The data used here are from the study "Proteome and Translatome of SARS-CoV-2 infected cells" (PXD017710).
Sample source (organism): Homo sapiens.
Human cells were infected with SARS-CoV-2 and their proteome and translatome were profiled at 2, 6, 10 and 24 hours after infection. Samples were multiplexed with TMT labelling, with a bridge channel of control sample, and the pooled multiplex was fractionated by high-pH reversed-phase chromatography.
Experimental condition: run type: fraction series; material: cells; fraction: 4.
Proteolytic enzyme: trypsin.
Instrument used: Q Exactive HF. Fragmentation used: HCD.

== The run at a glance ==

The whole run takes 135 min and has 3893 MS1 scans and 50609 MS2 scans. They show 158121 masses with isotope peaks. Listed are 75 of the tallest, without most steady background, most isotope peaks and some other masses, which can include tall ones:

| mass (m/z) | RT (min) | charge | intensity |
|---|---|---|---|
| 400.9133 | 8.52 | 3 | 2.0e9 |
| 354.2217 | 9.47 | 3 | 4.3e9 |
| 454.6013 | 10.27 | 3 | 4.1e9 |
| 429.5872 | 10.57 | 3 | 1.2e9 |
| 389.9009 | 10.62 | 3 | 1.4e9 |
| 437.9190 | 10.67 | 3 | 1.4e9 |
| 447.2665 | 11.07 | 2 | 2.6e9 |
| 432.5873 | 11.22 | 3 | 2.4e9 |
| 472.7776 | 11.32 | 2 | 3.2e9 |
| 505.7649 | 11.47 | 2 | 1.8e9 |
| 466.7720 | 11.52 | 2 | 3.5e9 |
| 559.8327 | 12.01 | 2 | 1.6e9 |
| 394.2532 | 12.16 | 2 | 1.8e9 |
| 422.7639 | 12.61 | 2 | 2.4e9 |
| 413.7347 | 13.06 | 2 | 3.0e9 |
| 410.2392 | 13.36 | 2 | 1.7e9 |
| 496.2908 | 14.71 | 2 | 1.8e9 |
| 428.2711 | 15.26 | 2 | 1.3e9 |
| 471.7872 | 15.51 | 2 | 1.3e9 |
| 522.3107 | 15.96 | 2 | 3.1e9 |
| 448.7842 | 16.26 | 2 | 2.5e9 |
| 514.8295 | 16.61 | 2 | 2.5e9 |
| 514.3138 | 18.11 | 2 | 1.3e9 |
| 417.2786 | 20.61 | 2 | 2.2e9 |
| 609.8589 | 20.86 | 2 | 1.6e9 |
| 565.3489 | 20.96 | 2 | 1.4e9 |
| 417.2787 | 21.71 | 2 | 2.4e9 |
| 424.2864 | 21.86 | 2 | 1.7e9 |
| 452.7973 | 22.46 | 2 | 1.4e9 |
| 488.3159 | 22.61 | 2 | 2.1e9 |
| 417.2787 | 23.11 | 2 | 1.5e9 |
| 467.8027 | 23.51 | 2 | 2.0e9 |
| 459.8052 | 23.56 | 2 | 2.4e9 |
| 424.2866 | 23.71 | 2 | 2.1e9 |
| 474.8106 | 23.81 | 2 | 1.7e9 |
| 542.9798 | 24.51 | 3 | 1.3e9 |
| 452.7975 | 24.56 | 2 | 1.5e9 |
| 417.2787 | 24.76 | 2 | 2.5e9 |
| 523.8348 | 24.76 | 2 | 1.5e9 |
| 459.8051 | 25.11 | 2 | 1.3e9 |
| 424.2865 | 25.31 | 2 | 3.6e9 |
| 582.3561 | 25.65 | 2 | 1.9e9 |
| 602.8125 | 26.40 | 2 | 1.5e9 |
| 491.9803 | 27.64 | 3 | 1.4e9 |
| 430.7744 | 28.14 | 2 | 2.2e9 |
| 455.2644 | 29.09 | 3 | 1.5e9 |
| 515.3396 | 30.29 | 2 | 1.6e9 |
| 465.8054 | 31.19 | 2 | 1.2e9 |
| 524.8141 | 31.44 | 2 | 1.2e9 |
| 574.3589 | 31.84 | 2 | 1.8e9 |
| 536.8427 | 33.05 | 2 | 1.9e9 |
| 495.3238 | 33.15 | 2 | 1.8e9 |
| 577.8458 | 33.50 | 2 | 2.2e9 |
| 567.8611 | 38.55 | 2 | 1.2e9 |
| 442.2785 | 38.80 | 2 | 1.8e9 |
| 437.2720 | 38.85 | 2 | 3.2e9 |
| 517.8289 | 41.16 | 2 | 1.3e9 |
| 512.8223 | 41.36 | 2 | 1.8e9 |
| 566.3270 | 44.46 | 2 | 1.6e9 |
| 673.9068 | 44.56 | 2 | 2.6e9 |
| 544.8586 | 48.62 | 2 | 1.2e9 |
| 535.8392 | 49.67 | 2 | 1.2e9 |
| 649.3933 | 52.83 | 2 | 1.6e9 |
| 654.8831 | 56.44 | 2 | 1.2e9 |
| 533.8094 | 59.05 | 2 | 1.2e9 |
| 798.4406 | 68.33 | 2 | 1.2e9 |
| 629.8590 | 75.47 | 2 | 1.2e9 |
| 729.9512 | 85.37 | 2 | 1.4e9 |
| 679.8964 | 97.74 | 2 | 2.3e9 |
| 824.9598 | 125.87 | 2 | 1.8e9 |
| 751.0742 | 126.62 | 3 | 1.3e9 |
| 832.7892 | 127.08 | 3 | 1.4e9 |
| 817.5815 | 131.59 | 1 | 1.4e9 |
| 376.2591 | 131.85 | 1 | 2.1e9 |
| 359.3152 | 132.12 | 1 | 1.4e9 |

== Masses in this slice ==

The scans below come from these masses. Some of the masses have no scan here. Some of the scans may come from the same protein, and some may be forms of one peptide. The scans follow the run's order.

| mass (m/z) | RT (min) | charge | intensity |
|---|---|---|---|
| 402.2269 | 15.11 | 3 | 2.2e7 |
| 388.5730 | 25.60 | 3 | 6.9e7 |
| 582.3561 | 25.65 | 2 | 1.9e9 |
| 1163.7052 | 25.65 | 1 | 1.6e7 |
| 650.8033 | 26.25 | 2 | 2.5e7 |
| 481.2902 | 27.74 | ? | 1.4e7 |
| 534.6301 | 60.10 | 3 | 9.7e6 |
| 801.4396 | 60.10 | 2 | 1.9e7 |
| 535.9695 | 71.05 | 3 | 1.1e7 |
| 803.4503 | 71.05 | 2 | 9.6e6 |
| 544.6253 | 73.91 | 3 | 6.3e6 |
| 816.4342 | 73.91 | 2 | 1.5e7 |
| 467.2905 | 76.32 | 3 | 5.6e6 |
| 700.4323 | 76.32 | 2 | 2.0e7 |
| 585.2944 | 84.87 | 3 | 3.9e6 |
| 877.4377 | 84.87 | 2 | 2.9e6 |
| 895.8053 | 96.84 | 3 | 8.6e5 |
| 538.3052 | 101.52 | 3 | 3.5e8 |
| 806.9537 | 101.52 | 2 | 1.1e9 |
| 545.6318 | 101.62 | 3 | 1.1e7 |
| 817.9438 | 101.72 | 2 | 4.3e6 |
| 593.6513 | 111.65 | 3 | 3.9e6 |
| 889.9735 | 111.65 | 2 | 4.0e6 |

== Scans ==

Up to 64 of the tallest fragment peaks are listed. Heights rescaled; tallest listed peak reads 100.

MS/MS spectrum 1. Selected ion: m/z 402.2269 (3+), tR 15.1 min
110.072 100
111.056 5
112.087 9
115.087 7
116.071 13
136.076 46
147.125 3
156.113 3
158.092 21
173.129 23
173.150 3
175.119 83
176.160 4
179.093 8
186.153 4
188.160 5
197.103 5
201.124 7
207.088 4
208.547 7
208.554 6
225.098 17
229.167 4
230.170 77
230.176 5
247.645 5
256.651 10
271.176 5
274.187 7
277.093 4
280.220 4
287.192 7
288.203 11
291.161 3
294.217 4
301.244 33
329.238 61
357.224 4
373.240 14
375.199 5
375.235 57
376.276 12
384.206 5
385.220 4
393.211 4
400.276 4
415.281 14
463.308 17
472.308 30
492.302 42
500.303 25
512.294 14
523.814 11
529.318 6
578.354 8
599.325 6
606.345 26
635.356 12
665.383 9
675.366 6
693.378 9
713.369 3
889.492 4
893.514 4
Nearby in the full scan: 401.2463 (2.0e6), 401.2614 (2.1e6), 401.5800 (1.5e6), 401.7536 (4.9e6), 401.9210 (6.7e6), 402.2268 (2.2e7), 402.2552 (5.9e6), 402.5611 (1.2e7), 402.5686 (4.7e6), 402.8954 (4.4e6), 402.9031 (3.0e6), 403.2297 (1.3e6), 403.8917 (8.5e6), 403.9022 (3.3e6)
Possible identities:
1) [TMT6plex]-VYNSHSLR (99%)
Source protein: Myoferlin (MYOF, Q9NZM1)
Peak labels:
Imm-H 110.07
y1 175.12
tag ion 230.17
b1 329.24
y3 375.24
Imm-Y 136.08
b2 492.30
a1 301.24
b3 606.35
internal-SL-CO 173.13
y1-NH3 158.09
internal-SH 225.10
y4 512.29
y2 288.20
y4 2+ 256.65
Imm-R-NH3 112.09
b4 693.38
a4 665.38
a3 578.35
internal-SL 201.12
y5 599.33
b4-H2O 675.37
y4-H2O 2+ 247.65
internal-SH-CO 197.10
y2-NH3 271.18
y3-H2O 357.22
internal-SH-H2O 207.09
y5-H2O 2+ 291.16
y6 713.37

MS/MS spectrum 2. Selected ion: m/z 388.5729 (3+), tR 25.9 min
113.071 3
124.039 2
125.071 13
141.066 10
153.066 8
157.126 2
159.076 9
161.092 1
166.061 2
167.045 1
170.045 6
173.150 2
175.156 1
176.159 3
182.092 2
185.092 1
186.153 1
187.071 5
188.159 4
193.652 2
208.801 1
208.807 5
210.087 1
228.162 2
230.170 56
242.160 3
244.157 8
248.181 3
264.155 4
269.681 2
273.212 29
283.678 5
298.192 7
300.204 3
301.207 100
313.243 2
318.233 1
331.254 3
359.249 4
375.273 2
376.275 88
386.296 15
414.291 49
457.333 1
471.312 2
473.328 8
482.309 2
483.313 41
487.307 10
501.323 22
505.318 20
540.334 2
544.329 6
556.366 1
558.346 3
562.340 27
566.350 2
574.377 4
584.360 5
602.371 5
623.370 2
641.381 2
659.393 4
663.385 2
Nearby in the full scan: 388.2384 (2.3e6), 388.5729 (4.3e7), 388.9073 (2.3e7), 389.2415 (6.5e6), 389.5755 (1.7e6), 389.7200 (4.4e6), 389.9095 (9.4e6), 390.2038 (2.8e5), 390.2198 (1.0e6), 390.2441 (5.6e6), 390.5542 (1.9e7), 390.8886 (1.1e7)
Possible identities:
1) [TMT6plex]-ALSTGEK[TMT6plex] (99%)
Source protein: Peptidyl-prolyl cis-trans isomerase A (PPIA, P62937) (or a close relative)
Peak labels:
b1 301.21
y1 376.28
tag ion 230.17
b2 414.29
b3-H2O 483.31
a1 273.21
y3 562.34
b3 501.32
y2 505.32
a2 386.30
y2-H2O 487.31
internal-TG-H2O 141.07
internal-TG 159.08
y2-H2O 2+ 244.16
a3 473.33
y3-H2O 544.33
internal-GE 187.07
b4 602.37
b4-H2O 584.36
b5 659.39
a4 574.38
y1-NH3 359.25
b5-H2O 641.38
y4 663.39

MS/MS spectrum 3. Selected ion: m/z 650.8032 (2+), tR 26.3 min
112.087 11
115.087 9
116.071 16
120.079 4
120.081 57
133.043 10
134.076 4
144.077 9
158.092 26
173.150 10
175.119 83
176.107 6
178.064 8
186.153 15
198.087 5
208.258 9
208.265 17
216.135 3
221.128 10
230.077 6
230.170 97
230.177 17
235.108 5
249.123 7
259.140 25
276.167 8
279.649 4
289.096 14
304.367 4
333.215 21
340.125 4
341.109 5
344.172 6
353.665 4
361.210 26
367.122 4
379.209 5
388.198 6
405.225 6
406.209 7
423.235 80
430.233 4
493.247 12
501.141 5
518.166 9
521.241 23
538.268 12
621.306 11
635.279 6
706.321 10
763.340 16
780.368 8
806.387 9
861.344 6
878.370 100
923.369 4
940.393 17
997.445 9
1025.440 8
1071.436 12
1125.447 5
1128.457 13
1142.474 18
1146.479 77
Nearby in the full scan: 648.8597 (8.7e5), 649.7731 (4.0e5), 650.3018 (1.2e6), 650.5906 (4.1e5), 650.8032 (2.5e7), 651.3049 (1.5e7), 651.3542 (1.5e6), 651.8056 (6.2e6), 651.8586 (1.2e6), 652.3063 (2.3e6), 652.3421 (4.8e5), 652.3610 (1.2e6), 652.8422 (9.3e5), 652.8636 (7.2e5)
Possible identities:
1) [TMT6plex]-MC[Carbamidomethyl]QGGDFTR (99%)
Source protein: Peptidyl-prolyl cis-trans isomerase A (PPIA, P62937) (or a close relative)
Peak labels:
b6 878.37
tag ion 230.17
y1 175.12
y3 423.24
Imm-F 120.08
b1 361.21
y1-NH3 158.09
y2-NH3 259.14
b2 521.24
a1 333.22
y8 940.39
b5 763.34
internal-C[Carbamidomethyl]Q 289.10
a2 493.25
Imm-R-NH3 112.09
a3 621.31
Imm-C(cam) 133.04
b4 706.32
internal-FT-CO 221.13
a7 997.45
b7 1025.44
y7 780.37
y2 276.17
y3-NH3 406.21
internal-FT 249.12
internal-GGD 230.08
b6-NH3 861.34
y3-H2O 405.23
y6-NH3 635.28
y8-NH3 923.37

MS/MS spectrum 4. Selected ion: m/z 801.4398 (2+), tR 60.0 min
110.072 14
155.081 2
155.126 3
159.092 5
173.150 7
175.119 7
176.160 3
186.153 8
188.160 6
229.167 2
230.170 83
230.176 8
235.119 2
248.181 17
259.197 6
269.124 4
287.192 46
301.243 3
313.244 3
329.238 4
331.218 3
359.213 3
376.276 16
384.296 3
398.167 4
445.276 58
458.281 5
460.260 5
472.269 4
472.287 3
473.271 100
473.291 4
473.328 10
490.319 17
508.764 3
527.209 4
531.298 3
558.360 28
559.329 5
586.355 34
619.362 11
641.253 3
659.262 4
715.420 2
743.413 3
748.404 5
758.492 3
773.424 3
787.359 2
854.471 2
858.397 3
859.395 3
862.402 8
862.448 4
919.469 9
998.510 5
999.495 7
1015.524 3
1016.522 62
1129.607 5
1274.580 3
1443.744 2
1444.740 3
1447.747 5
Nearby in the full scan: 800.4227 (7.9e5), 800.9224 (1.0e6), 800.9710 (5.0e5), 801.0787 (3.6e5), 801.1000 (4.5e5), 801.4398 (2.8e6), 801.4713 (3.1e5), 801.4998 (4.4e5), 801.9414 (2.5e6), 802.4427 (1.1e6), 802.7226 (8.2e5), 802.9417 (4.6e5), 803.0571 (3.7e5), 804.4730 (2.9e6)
Possible identities:
1) [TMT6plex]-GWIPGNEENK[TMT6plex] (99%)
Source protein: Myoferlin (MYOF, Q9NZM1)
Peak labels:
b2 473.27
tag ion 230.17
y7 1016.52
a2 445.28
b1 287.19
b3 586.36
a3 558.36
y2 490.32
y1 376.28
y3 619.36
y6 919.47
y7-NH3 999.50
a1 259.20
Imm-W 159.09
y4 748.40
y8 1129.61
y7-H2O 998.51
internal-PGN 269.12
internal-PGNEE 527.21
internal-PGNE 398.17
y5 862.45
y2-NH3 473.29
y7 2+ 508.76
internal-PGNEEN 641.25
b6 854.47
internal-PG 155.08

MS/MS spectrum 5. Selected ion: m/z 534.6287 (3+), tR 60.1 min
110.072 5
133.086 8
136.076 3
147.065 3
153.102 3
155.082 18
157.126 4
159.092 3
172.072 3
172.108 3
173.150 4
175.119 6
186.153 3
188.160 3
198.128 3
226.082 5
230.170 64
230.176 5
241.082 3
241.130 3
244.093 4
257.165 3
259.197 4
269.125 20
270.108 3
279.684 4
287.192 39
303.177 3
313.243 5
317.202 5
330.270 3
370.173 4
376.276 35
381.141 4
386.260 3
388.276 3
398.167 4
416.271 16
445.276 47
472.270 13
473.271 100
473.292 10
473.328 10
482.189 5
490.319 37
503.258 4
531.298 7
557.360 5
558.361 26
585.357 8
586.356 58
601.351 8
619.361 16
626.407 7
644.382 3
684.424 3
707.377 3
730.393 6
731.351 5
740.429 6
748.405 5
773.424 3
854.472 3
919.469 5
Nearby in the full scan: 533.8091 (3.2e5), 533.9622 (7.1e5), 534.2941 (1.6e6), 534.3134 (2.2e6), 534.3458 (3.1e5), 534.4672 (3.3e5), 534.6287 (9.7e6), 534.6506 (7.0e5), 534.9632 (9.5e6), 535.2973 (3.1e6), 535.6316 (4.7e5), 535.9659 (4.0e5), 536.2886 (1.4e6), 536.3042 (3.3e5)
Same neutral mass as scan 4, in a different charge state and at about the same time. Recurring here: scan 4's b2, b3, b6, y1, y2, y3, y4 and y6.
Possible identities:
1) [TMT6plex]-GWIPGNEENK[TMT6plex] (99%)
Source protein: Myoferlin (MYOF, Q9NZM1)
Peak labels:
b2 473.27
tag ion 230.17
b3 586.36
a2 445.28
b1 287.19
y2 490.32
y1 376.28
a3 558.36
internal-PGN 269.13
internal-PG 155.08
y3 619.36
y2-NH3 473.29
y3-H2O 601.35
b5 740.43
y4-H2O 730.39
y4 748.41
internal-NE-H2O 226.08
y6 919.47
internal-PGNE 398.17
internal-NE 244.09
a1 259.20
b6 854.47
internal-GN 172.07
Imm-W 159.09

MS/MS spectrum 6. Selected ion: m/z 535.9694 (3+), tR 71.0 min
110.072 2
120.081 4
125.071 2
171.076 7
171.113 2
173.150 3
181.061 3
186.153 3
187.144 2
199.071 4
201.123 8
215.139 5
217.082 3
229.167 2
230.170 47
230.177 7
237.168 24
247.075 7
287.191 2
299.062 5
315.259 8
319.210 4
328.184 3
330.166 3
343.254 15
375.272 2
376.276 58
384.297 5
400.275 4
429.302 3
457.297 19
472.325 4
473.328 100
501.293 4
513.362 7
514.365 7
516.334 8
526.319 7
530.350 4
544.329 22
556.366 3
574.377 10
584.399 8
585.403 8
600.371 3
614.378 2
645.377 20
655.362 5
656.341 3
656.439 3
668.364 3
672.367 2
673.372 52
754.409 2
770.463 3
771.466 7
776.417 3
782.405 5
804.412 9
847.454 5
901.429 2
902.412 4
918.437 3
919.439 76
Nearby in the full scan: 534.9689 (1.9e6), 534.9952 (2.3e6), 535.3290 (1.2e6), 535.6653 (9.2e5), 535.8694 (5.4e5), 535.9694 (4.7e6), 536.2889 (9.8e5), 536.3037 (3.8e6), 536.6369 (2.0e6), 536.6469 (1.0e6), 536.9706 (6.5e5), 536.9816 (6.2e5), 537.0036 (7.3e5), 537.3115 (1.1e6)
Possible identities:
1) [TMT6plex]-LNSEMDITPK[TMT6plex] (99%)
Source protein: Myoferlin (MYOF, Q9NZM1)
Peak labels:
y2 473.33
b6 919.44
y1 376.28
b4 673.37
tag ion 230.17
y2 2+ 237.17
b3 544.33
a4 645.38
b2 457.30
b1 343.25
y3 574.38
b5 804.41
a1 315.26
a3 516.33
b3-H2O 526.32
internal-MD 247.08
b4-H2O 655.36
internal-IT 215.14
internal-SE-H2O 199.07
b6-NH3 902.41
a5 776.42
internal-DIT 330.17
a2 429.30
b4-NH3 656.34
y3-H2O 556.37
internal-SE 217.08
b6-H2O 901.43
internal-IT-CO 187.14

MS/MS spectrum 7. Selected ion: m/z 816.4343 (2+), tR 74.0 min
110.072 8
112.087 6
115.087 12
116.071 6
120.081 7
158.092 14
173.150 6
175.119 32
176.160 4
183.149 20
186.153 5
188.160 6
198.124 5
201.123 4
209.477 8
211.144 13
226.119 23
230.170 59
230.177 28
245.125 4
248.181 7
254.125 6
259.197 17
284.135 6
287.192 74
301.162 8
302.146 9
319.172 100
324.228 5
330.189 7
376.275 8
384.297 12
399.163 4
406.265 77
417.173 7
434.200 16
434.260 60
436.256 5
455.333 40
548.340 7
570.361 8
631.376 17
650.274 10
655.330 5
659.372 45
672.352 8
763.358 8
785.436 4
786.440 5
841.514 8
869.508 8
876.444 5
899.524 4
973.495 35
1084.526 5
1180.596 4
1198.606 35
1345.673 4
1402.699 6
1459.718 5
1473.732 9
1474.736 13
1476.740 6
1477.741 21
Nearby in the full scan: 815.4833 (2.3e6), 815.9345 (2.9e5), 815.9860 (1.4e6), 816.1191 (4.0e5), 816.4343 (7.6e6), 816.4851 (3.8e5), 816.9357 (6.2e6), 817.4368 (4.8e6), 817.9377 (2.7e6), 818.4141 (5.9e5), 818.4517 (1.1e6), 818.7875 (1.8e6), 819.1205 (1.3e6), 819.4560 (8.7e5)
Possible identities:
1) [TMT6plex]-GFPQPILSEDGSR (99%)
Source protein: Myoferlin (MYOF, Q9NZM1)
Peak labels:
y3 319.17
a2 406.27
b1 287.19
b2 434.26
tag ion 230.17
b4 659.37
y9 973.50
y11 1198.61
y1 175.12
internal-PQ 226.12
internal-PI-CO 183.15
a4 631.38
a1 259.20
y4 434.20
y1-NH3 158.09
internal-PI 211.14
y6 650.27
y3-NH3 302.15
y3-H2O 301.16
y7 763.36
a6 841.51
b6 869.51
y4-NH3 417.17
Imm-F 120.08
Imm-R-NH3 112.09
y10-NH3 1084.53
internal-PQPI 436.26
internal-PQ-CO 198.12
internal-PIL 324.23
internal-PILSED 655.33
y8 876.44
y12 1345.67
y11-H2O 1180.60
y2-NH3 245.13
internal-LS 201.12

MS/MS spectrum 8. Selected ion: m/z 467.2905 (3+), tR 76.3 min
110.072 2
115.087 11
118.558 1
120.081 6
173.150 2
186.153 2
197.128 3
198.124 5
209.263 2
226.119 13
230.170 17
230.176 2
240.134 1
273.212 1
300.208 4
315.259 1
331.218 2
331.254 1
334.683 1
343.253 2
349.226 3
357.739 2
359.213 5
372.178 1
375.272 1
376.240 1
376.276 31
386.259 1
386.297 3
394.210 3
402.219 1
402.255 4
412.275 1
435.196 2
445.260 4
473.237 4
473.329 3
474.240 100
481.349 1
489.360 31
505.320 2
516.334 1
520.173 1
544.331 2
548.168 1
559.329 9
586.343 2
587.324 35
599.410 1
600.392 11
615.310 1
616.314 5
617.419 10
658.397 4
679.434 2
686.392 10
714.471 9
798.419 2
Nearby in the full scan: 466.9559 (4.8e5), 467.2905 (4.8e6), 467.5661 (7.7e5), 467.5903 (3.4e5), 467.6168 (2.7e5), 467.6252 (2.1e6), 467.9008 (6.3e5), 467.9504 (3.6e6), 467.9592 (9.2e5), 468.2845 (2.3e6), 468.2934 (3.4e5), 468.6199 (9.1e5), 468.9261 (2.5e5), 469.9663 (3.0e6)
Possible identities:
1) [TMT6plex]-EDIVPQLK[TMT6plex] (99%)
Source protein: Myoferlin (MYOF, Q9NZM1)
Peak labels:
b2 474.24
b3 587.32
y2 489.36
y1 376.28
tag ion 230.17
internal-PQ 226.12
y3-NH3 600.39
y3 617.42
b4 686.39
y4 714.47
a3 559.33
b1 359.21
internal-PQ-CO 198.12
a4 658.40
internal-VP 197.13
y4-NH3 2+ 349.23
a1 331.22
y4 2+ 357.74
y3-H2O 599.41

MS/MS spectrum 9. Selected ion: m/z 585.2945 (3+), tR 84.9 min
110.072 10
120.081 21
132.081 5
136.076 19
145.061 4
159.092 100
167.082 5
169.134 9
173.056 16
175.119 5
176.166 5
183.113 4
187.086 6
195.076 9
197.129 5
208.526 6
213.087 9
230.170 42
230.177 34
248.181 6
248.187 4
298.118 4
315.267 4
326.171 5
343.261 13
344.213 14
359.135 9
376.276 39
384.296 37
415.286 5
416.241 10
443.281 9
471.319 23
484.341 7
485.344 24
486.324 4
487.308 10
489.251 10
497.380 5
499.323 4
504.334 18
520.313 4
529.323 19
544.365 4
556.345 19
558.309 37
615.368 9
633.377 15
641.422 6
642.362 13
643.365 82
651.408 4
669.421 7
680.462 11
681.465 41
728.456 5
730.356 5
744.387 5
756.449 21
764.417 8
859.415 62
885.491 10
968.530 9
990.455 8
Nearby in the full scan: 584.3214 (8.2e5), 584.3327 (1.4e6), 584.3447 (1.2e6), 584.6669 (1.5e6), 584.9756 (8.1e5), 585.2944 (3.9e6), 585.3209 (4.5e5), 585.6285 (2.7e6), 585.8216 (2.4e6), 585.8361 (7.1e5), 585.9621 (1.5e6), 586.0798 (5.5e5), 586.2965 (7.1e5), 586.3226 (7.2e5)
Possible identities:
1) [TMT6plex]-NVDWDMMEQK[TMT6plex] (99%)
Source protein: Protein kinase C iota type (PRKCI, P41743)
Peak labels:
Imm-W 159.09
b5 859.42
tag ion 230.17
y1 376.28
b3 558.31
y2 504.33
y3 633.38
b1 344.21
y2-NH3 487.31
b2 443.28
y3-H2O 615.37
y4 764.42
b6 990.46
b4 744.39
a2 415.29
y2-H2O 486.32

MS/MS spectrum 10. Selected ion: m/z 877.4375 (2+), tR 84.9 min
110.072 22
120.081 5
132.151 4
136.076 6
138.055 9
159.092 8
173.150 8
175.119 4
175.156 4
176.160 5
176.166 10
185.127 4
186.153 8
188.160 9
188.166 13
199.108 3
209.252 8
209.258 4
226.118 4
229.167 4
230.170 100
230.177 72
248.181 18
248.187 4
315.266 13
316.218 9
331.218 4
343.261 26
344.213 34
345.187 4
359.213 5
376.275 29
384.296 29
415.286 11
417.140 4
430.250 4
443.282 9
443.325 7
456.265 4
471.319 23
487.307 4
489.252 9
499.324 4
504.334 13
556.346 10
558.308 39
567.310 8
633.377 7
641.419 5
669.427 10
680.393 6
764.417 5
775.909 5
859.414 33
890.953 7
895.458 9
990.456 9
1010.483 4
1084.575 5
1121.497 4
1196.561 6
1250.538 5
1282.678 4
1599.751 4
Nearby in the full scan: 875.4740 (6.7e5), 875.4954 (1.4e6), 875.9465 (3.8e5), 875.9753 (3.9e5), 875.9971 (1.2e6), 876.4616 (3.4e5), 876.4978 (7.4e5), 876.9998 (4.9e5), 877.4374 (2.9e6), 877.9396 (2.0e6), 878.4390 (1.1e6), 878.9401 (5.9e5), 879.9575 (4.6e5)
Same neutral mass as scan 9, at another charge and at about the same time. The peaks in common include that scan's b2, b3, b5, b6, y1, y2, y3 and y4.
Possible identities:
1) [TMT6plex]-NVDWDMMEQK[TMT6plex] (99%)
Source protein: Protein kinase C iota type (PRKCI, P41743)
Peak labels:
tag ion 230.17
b3 558.31
b1 344.21
b5 859.41
y1 376.28
y2 504.33
a2 415.29
y5 895.46
b2 443.28
b6 990.46
a1 316.22
Imm-W 159.09
y3 633.38
y7 1196.56
b8 1250.54
y4 764.42
y2-NH3 487.31
internal-DWD 417.14
y6 1010.48
b7 1121.50

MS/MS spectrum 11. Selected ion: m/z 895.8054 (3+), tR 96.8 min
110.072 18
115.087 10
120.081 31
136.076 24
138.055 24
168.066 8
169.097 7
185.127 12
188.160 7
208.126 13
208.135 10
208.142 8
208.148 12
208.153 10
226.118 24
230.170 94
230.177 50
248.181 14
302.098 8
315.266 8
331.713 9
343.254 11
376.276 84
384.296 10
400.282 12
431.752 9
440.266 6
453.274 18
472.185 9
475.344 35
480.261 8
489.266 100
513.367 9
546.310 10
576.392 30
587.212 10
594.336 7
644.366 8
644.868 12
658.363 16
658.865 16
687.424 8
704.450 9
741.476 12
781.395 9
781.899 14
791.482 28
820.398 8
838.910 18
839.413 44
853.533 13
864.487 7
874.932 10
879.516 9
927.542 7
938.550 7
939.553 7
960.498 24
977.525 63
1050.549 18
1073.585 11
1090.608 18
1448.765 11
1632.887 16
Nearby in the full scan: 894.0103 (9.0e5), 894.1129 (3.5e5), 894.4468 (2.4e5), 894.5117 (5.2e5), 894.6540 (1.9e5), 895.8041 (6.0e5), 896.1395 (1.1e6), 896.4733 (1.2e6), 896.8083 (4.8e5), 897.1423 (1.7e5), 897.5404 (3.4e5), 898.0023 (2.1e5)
Possible identities:
1) [TMT6plex]-IYRAEDIPQMDDAFSQTVK[TMT6plex] (99%)
Source protein: Myoferlin (MYOF, Q9NZM1)
Peak labels:
b6 2+ 489.27
tag ion 230.17
y1 376.28
b6 977.53
y2 475.34
Imm-F 120.08
y3 576.39
y5 791.48
internal-PQ 226.12
b6-NH3 960.50
Imm-Y 136.08
b12 2+ 838.91
b7 1090.61
b9 2+ 13C 658.87
b9 2+ 658.36
b11 2+ 13C 781.90
b1 343.25
b7-NH3 1073.59
internal-PQMDD 587.21
b5 2+ 431.75
b3 2+ 331.71
internal-PQMD 472.19
y4 704.45
b11 2+ 781.40
internal-DDA 302.10
b6-H2O 2+ 480.26
y4-NH3 687.42
b8 2+ 594.34
y6 13C 939.55
y6 938.55

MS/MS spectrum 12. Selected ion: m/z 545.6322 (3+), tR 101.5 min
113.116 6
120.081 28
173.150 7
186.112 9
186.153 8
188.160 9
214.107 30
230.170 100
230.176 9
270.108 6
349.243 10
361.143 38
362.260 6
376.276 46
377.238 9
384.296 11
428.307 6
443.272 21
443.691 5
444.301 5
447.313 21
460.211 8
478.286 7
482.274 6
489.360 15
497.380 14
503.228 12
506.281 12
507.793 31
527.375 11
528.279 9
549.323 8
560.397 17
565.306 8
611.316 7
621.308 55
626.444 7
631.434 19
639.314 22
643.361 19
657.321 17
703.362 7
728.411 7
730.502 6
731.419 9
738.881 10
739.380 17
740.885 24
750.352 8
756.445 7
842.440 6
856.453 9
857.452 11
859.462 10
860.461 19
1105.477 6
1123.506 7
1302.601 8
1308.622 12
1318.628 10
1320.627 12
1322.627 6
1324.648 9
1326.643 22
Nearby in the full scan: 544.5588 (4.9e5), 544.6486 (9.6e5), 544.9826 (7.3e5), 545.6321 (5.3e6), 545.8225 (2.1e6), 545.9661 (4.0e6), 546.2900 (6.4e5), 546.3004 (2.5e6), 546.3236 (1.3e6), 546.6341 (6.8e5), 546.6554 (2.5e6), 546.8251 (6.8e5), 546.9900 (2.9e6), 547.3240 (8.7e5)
Possible identities: no confident match

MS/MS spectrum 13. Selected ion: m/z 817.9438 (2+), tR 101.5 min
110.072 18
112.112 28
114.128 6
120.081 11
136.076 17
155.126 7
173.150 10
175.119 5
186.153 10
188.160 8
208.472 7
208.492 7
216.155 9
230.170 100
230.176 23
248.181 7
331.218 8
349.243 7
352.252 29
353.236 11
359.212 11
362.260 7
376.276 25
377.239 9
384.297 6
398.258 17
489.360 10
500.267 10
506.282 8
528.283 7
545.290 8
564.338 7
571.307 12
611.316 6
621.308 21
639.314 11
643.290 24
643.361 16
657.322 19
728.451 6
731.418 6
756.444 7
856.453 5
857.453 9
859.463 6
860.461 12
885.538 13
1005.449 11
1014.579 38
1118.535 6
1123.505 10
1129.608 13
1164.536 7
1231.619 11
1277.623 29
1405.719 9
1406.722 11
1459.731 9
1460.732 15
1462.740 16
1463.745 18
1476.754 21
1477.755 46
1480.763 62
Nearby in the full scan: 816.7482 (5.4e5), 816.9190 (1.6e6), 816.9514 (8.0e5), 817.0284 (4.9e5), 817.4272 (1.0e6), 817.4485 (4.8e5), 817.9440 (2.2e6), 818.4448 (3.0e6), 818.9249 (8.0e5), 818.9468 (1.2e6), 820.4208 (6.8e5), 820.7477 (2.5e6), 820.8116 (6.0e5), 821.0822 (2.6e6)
Possible identities:
1) [TMT6plex]-FEDENFILK[TMT6plex], carrying a sodium ion in place of a proton (+21.982 Da) at an undetermined site (40%)
Source protein: Peptidyl-prolyl cis-trans isomerase A (PPIA, P62937), if the peptide is right
Peak labels:
tag ion 230.17
y6 1014.58
y1 376.28
b3 621.31
y7 1129.61
Imm-F 120.08
y2 489.36
b1 377.24
b2 506.28
a1 349.24

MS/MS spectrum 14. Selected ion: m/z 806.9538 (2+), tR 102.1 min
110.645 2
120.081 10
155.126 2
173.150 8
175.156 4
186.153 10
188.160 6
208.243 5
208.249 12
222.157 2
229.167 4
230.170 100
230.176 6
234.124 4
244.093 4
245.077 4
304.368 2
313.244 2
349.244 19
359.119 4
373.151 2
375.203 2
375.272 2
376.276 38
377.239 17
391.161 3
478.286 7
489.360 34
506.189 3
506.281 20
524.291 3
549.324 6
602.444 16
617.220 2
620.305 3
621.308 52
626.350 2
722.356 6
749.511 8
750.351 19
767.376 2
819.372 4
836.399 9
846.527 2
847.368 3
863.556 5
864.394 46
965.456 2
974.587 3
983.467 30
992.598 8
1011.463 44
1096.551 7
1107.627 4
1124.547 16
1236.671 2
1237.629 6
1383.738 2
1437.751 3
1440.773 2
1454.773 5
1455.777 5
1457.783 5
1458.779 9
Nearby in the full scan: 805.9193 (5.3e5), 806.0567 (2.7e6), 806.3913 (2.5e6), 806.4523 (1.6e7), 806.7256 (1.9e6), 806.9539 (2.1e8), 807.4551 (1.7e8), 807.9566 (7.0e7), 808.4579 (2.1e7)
Possible identities:
1) [TMT6plex]-FEDENFILK[TMT6plex] (99%)
Source protein: Peptidyl-prolyl cis-trans isomerase A (PPIA, P62937)
Peak labels:
tag ion 230.17
b3 621.31
b5 864.39
b6 1011.46
y1 376.28
y2 489.36
a6 983.47
b2 506.28
a1 349.24
b4 750.35
b1 377.24
b7 1124.55
y3 602.44
Imm-F 120.08
a5 836.40
y4 749.51
y6 992.60
a2 478.29
a7 1096.55
b8 1237.63
a4 722.36
y5 863.56
internal-ED 245.08
y7 1107.63
internal-DEN 359.12
internal-EN 244.09
internal-DENF 506.19
internal-ENF 391.16
b5-NH3 847.37
y6-H2O 974.59
y8 1236.67
internal-ENF-H2O 373.15
y5-NH3 846.53
internal-NFI 375.20

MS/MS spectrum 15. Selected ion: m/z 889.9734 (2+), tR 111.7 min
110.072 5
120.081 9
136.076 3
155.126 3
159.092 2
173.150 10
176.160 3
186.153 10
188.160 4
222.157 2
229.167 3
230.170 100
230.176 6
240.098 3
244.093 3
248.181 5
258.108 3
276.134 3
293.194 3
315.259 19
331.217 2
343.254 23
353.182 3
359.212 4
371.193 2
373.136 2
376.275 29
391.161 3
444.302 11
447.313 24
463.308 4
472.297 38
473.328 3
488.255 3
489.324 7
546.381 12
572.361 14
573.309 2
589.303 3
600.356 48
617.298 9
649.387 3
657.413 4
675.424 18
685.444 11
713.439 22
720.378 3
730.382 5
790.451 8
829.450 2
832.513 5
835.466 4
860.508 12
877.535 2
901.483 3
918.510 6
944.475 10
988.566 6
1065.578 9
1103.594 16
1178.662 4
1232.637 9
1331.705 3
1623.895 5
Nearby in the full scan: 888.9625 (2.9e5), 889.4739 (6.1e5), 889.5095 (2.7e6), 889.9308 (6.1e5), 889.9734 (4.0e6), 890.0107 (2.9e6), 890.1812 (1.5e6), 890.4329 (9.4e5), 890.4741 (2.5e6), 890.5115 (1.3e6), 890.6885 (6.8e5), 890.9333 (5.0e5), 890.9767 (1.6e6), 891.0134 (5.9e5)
Possible identities:
1) [TMT6plex]-EEEIVDWWSK[TMT6plex] (90%)
Source protein: Myoferlin (MYOF, Q9NZM1)
Peak labels:
tag ion 230.17
y1 376.28
b6 944.48
b3 617.30
b4 730.38
y2 463.31
y4 835.47
b1 359.21
b2 488.26
y3 649.39
a3 589.30
y7-NH3 2+ 573.31
Imm-W 159.09
b5 829.45
a1 331.22
Probably co-isolated: [TMT6plex]-LEQLFQDEVAK[TMT6plex]/2 at m/z 889.51, with y2 447.31, b2 472.30, y3 546.38, b3 600.36, y4 675.42, b4 713.44, y5 790.45, b5 860.51, y6 918.51, b6 988.57, y7 1065.58, b7 1103.59, y8 1178.66, b8 1232.64, b9 1331.71

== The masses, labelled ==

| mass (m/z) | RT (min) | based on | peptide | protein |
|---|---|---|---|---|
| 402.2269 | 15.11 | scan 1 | [TMT6plex]-VYNSHSLR | MYOF |
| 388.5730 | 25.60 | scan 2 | [TMT6plex]-ALSTGEK[TMT6plex] | PPIA (or a close relative) |
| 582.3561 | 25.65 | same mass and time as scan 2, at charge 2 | [TMT6plex]-ALSTGEK[TMT6plex] | PPIA (or a close relative) |
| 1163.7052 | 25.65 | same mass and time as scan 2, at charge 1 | [TMT6plex]-ALSTGEK[TMT6plex] | PPIA (or a close relative) |
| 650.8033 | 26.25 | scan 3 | [TMT6plex]-MC[Carbamidomethyl]QGGDFTR | PPIA (or a close relative) |
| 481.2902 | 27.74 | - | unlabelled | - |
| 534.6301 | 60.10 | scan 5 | [TMT6plex]-GWIPGNEENK[TMT6plex] | MYOF |
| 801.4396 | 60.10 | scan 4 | [TMT6plex]-GWIPGNEENK[TMT6plex] | MYOF |
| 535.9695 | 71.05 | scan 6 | [TMT6plex]-LNSEMDITPK[TMT6plex] | MYOF |
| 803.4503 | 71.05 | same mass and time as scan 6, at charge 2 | [TMT6plex]-LNSEMDITPK[TMT6plex] | MYOF |
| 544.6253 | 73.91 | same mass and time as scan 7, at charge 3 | [TMT6plex]-GFPQPILSEDGSR | MYOF |
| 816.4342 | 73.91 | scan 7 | [TMT6plex]-GFPQPILSEDGSR | MYOF |
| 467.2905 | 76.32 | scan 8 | [TMT6plex]-EDIVPQLK[TMT6plex] | MYOF |
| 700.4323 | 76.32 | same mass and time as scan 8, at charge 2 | [TMT6plex]-EDIVPQLK[TMT6plex] | MYOF |
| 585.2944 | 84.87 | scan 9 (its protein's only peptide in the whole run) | [TMT6plex]-NVDWDMMEQK[TMT6plex] | PRKCI (rests on one peptide) |
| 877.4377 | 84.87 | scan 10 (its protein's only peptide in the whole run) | [TMT6plex]-NVDWDMMEQK[TMT6plex] | PRKCI (rests on one peptide) |
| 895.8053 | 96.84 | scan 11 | [TMT6plex]-IYRAEDIPQMDDAFSQTVK[TMT6plex] | MYOF |
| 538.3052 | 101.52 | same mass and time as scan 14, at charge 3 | [TMT6plex]-FEDENFILK[TMT6plex] | PPIA |
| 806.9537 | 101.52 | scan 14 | [TMT6plex]-FEDENFILK[TMT6plex] | PPIA |
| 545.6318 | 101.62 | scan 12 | unlabelled | - |
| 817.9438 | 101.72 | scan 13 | [TMT6plex]-FEDENFILK[TMT6plex] with a sodium ion in place of a proton (+21.982 Da) (unlocalised) (only a guess) | PPIA, if the peptide is right |
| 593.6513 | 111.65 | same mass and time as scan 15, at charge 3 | [TMT6plex]-EEEIVDWWSK[TMT6plex] | MYOF |
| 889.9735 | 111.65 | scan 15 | [TMT6plex]-EEEIVDWWSK[TMT6plex] | MYOF |

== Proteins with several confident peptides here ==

- Scans 1, 4, 5, 6, 7, 8, 11 and 15: 7 peptides of Myoferlin (MYOF, Q9NZM1). These scans cover residues 265-272, 364-382, 1238-1247, 1409-1416, 1447-1456, 1685-1697 and 1819-1828 of its 2061 residues.
- Scans 2, 3 and 14: 3 peptides of Peptidyl-prolyl cis-trans isomerase A (PPIA, P62937). These scans cover residues 38-44, 61-69 and 83-91 of its 165 residues. 2 of the peptides could also come from a close relative. Scan 13 may belong here too.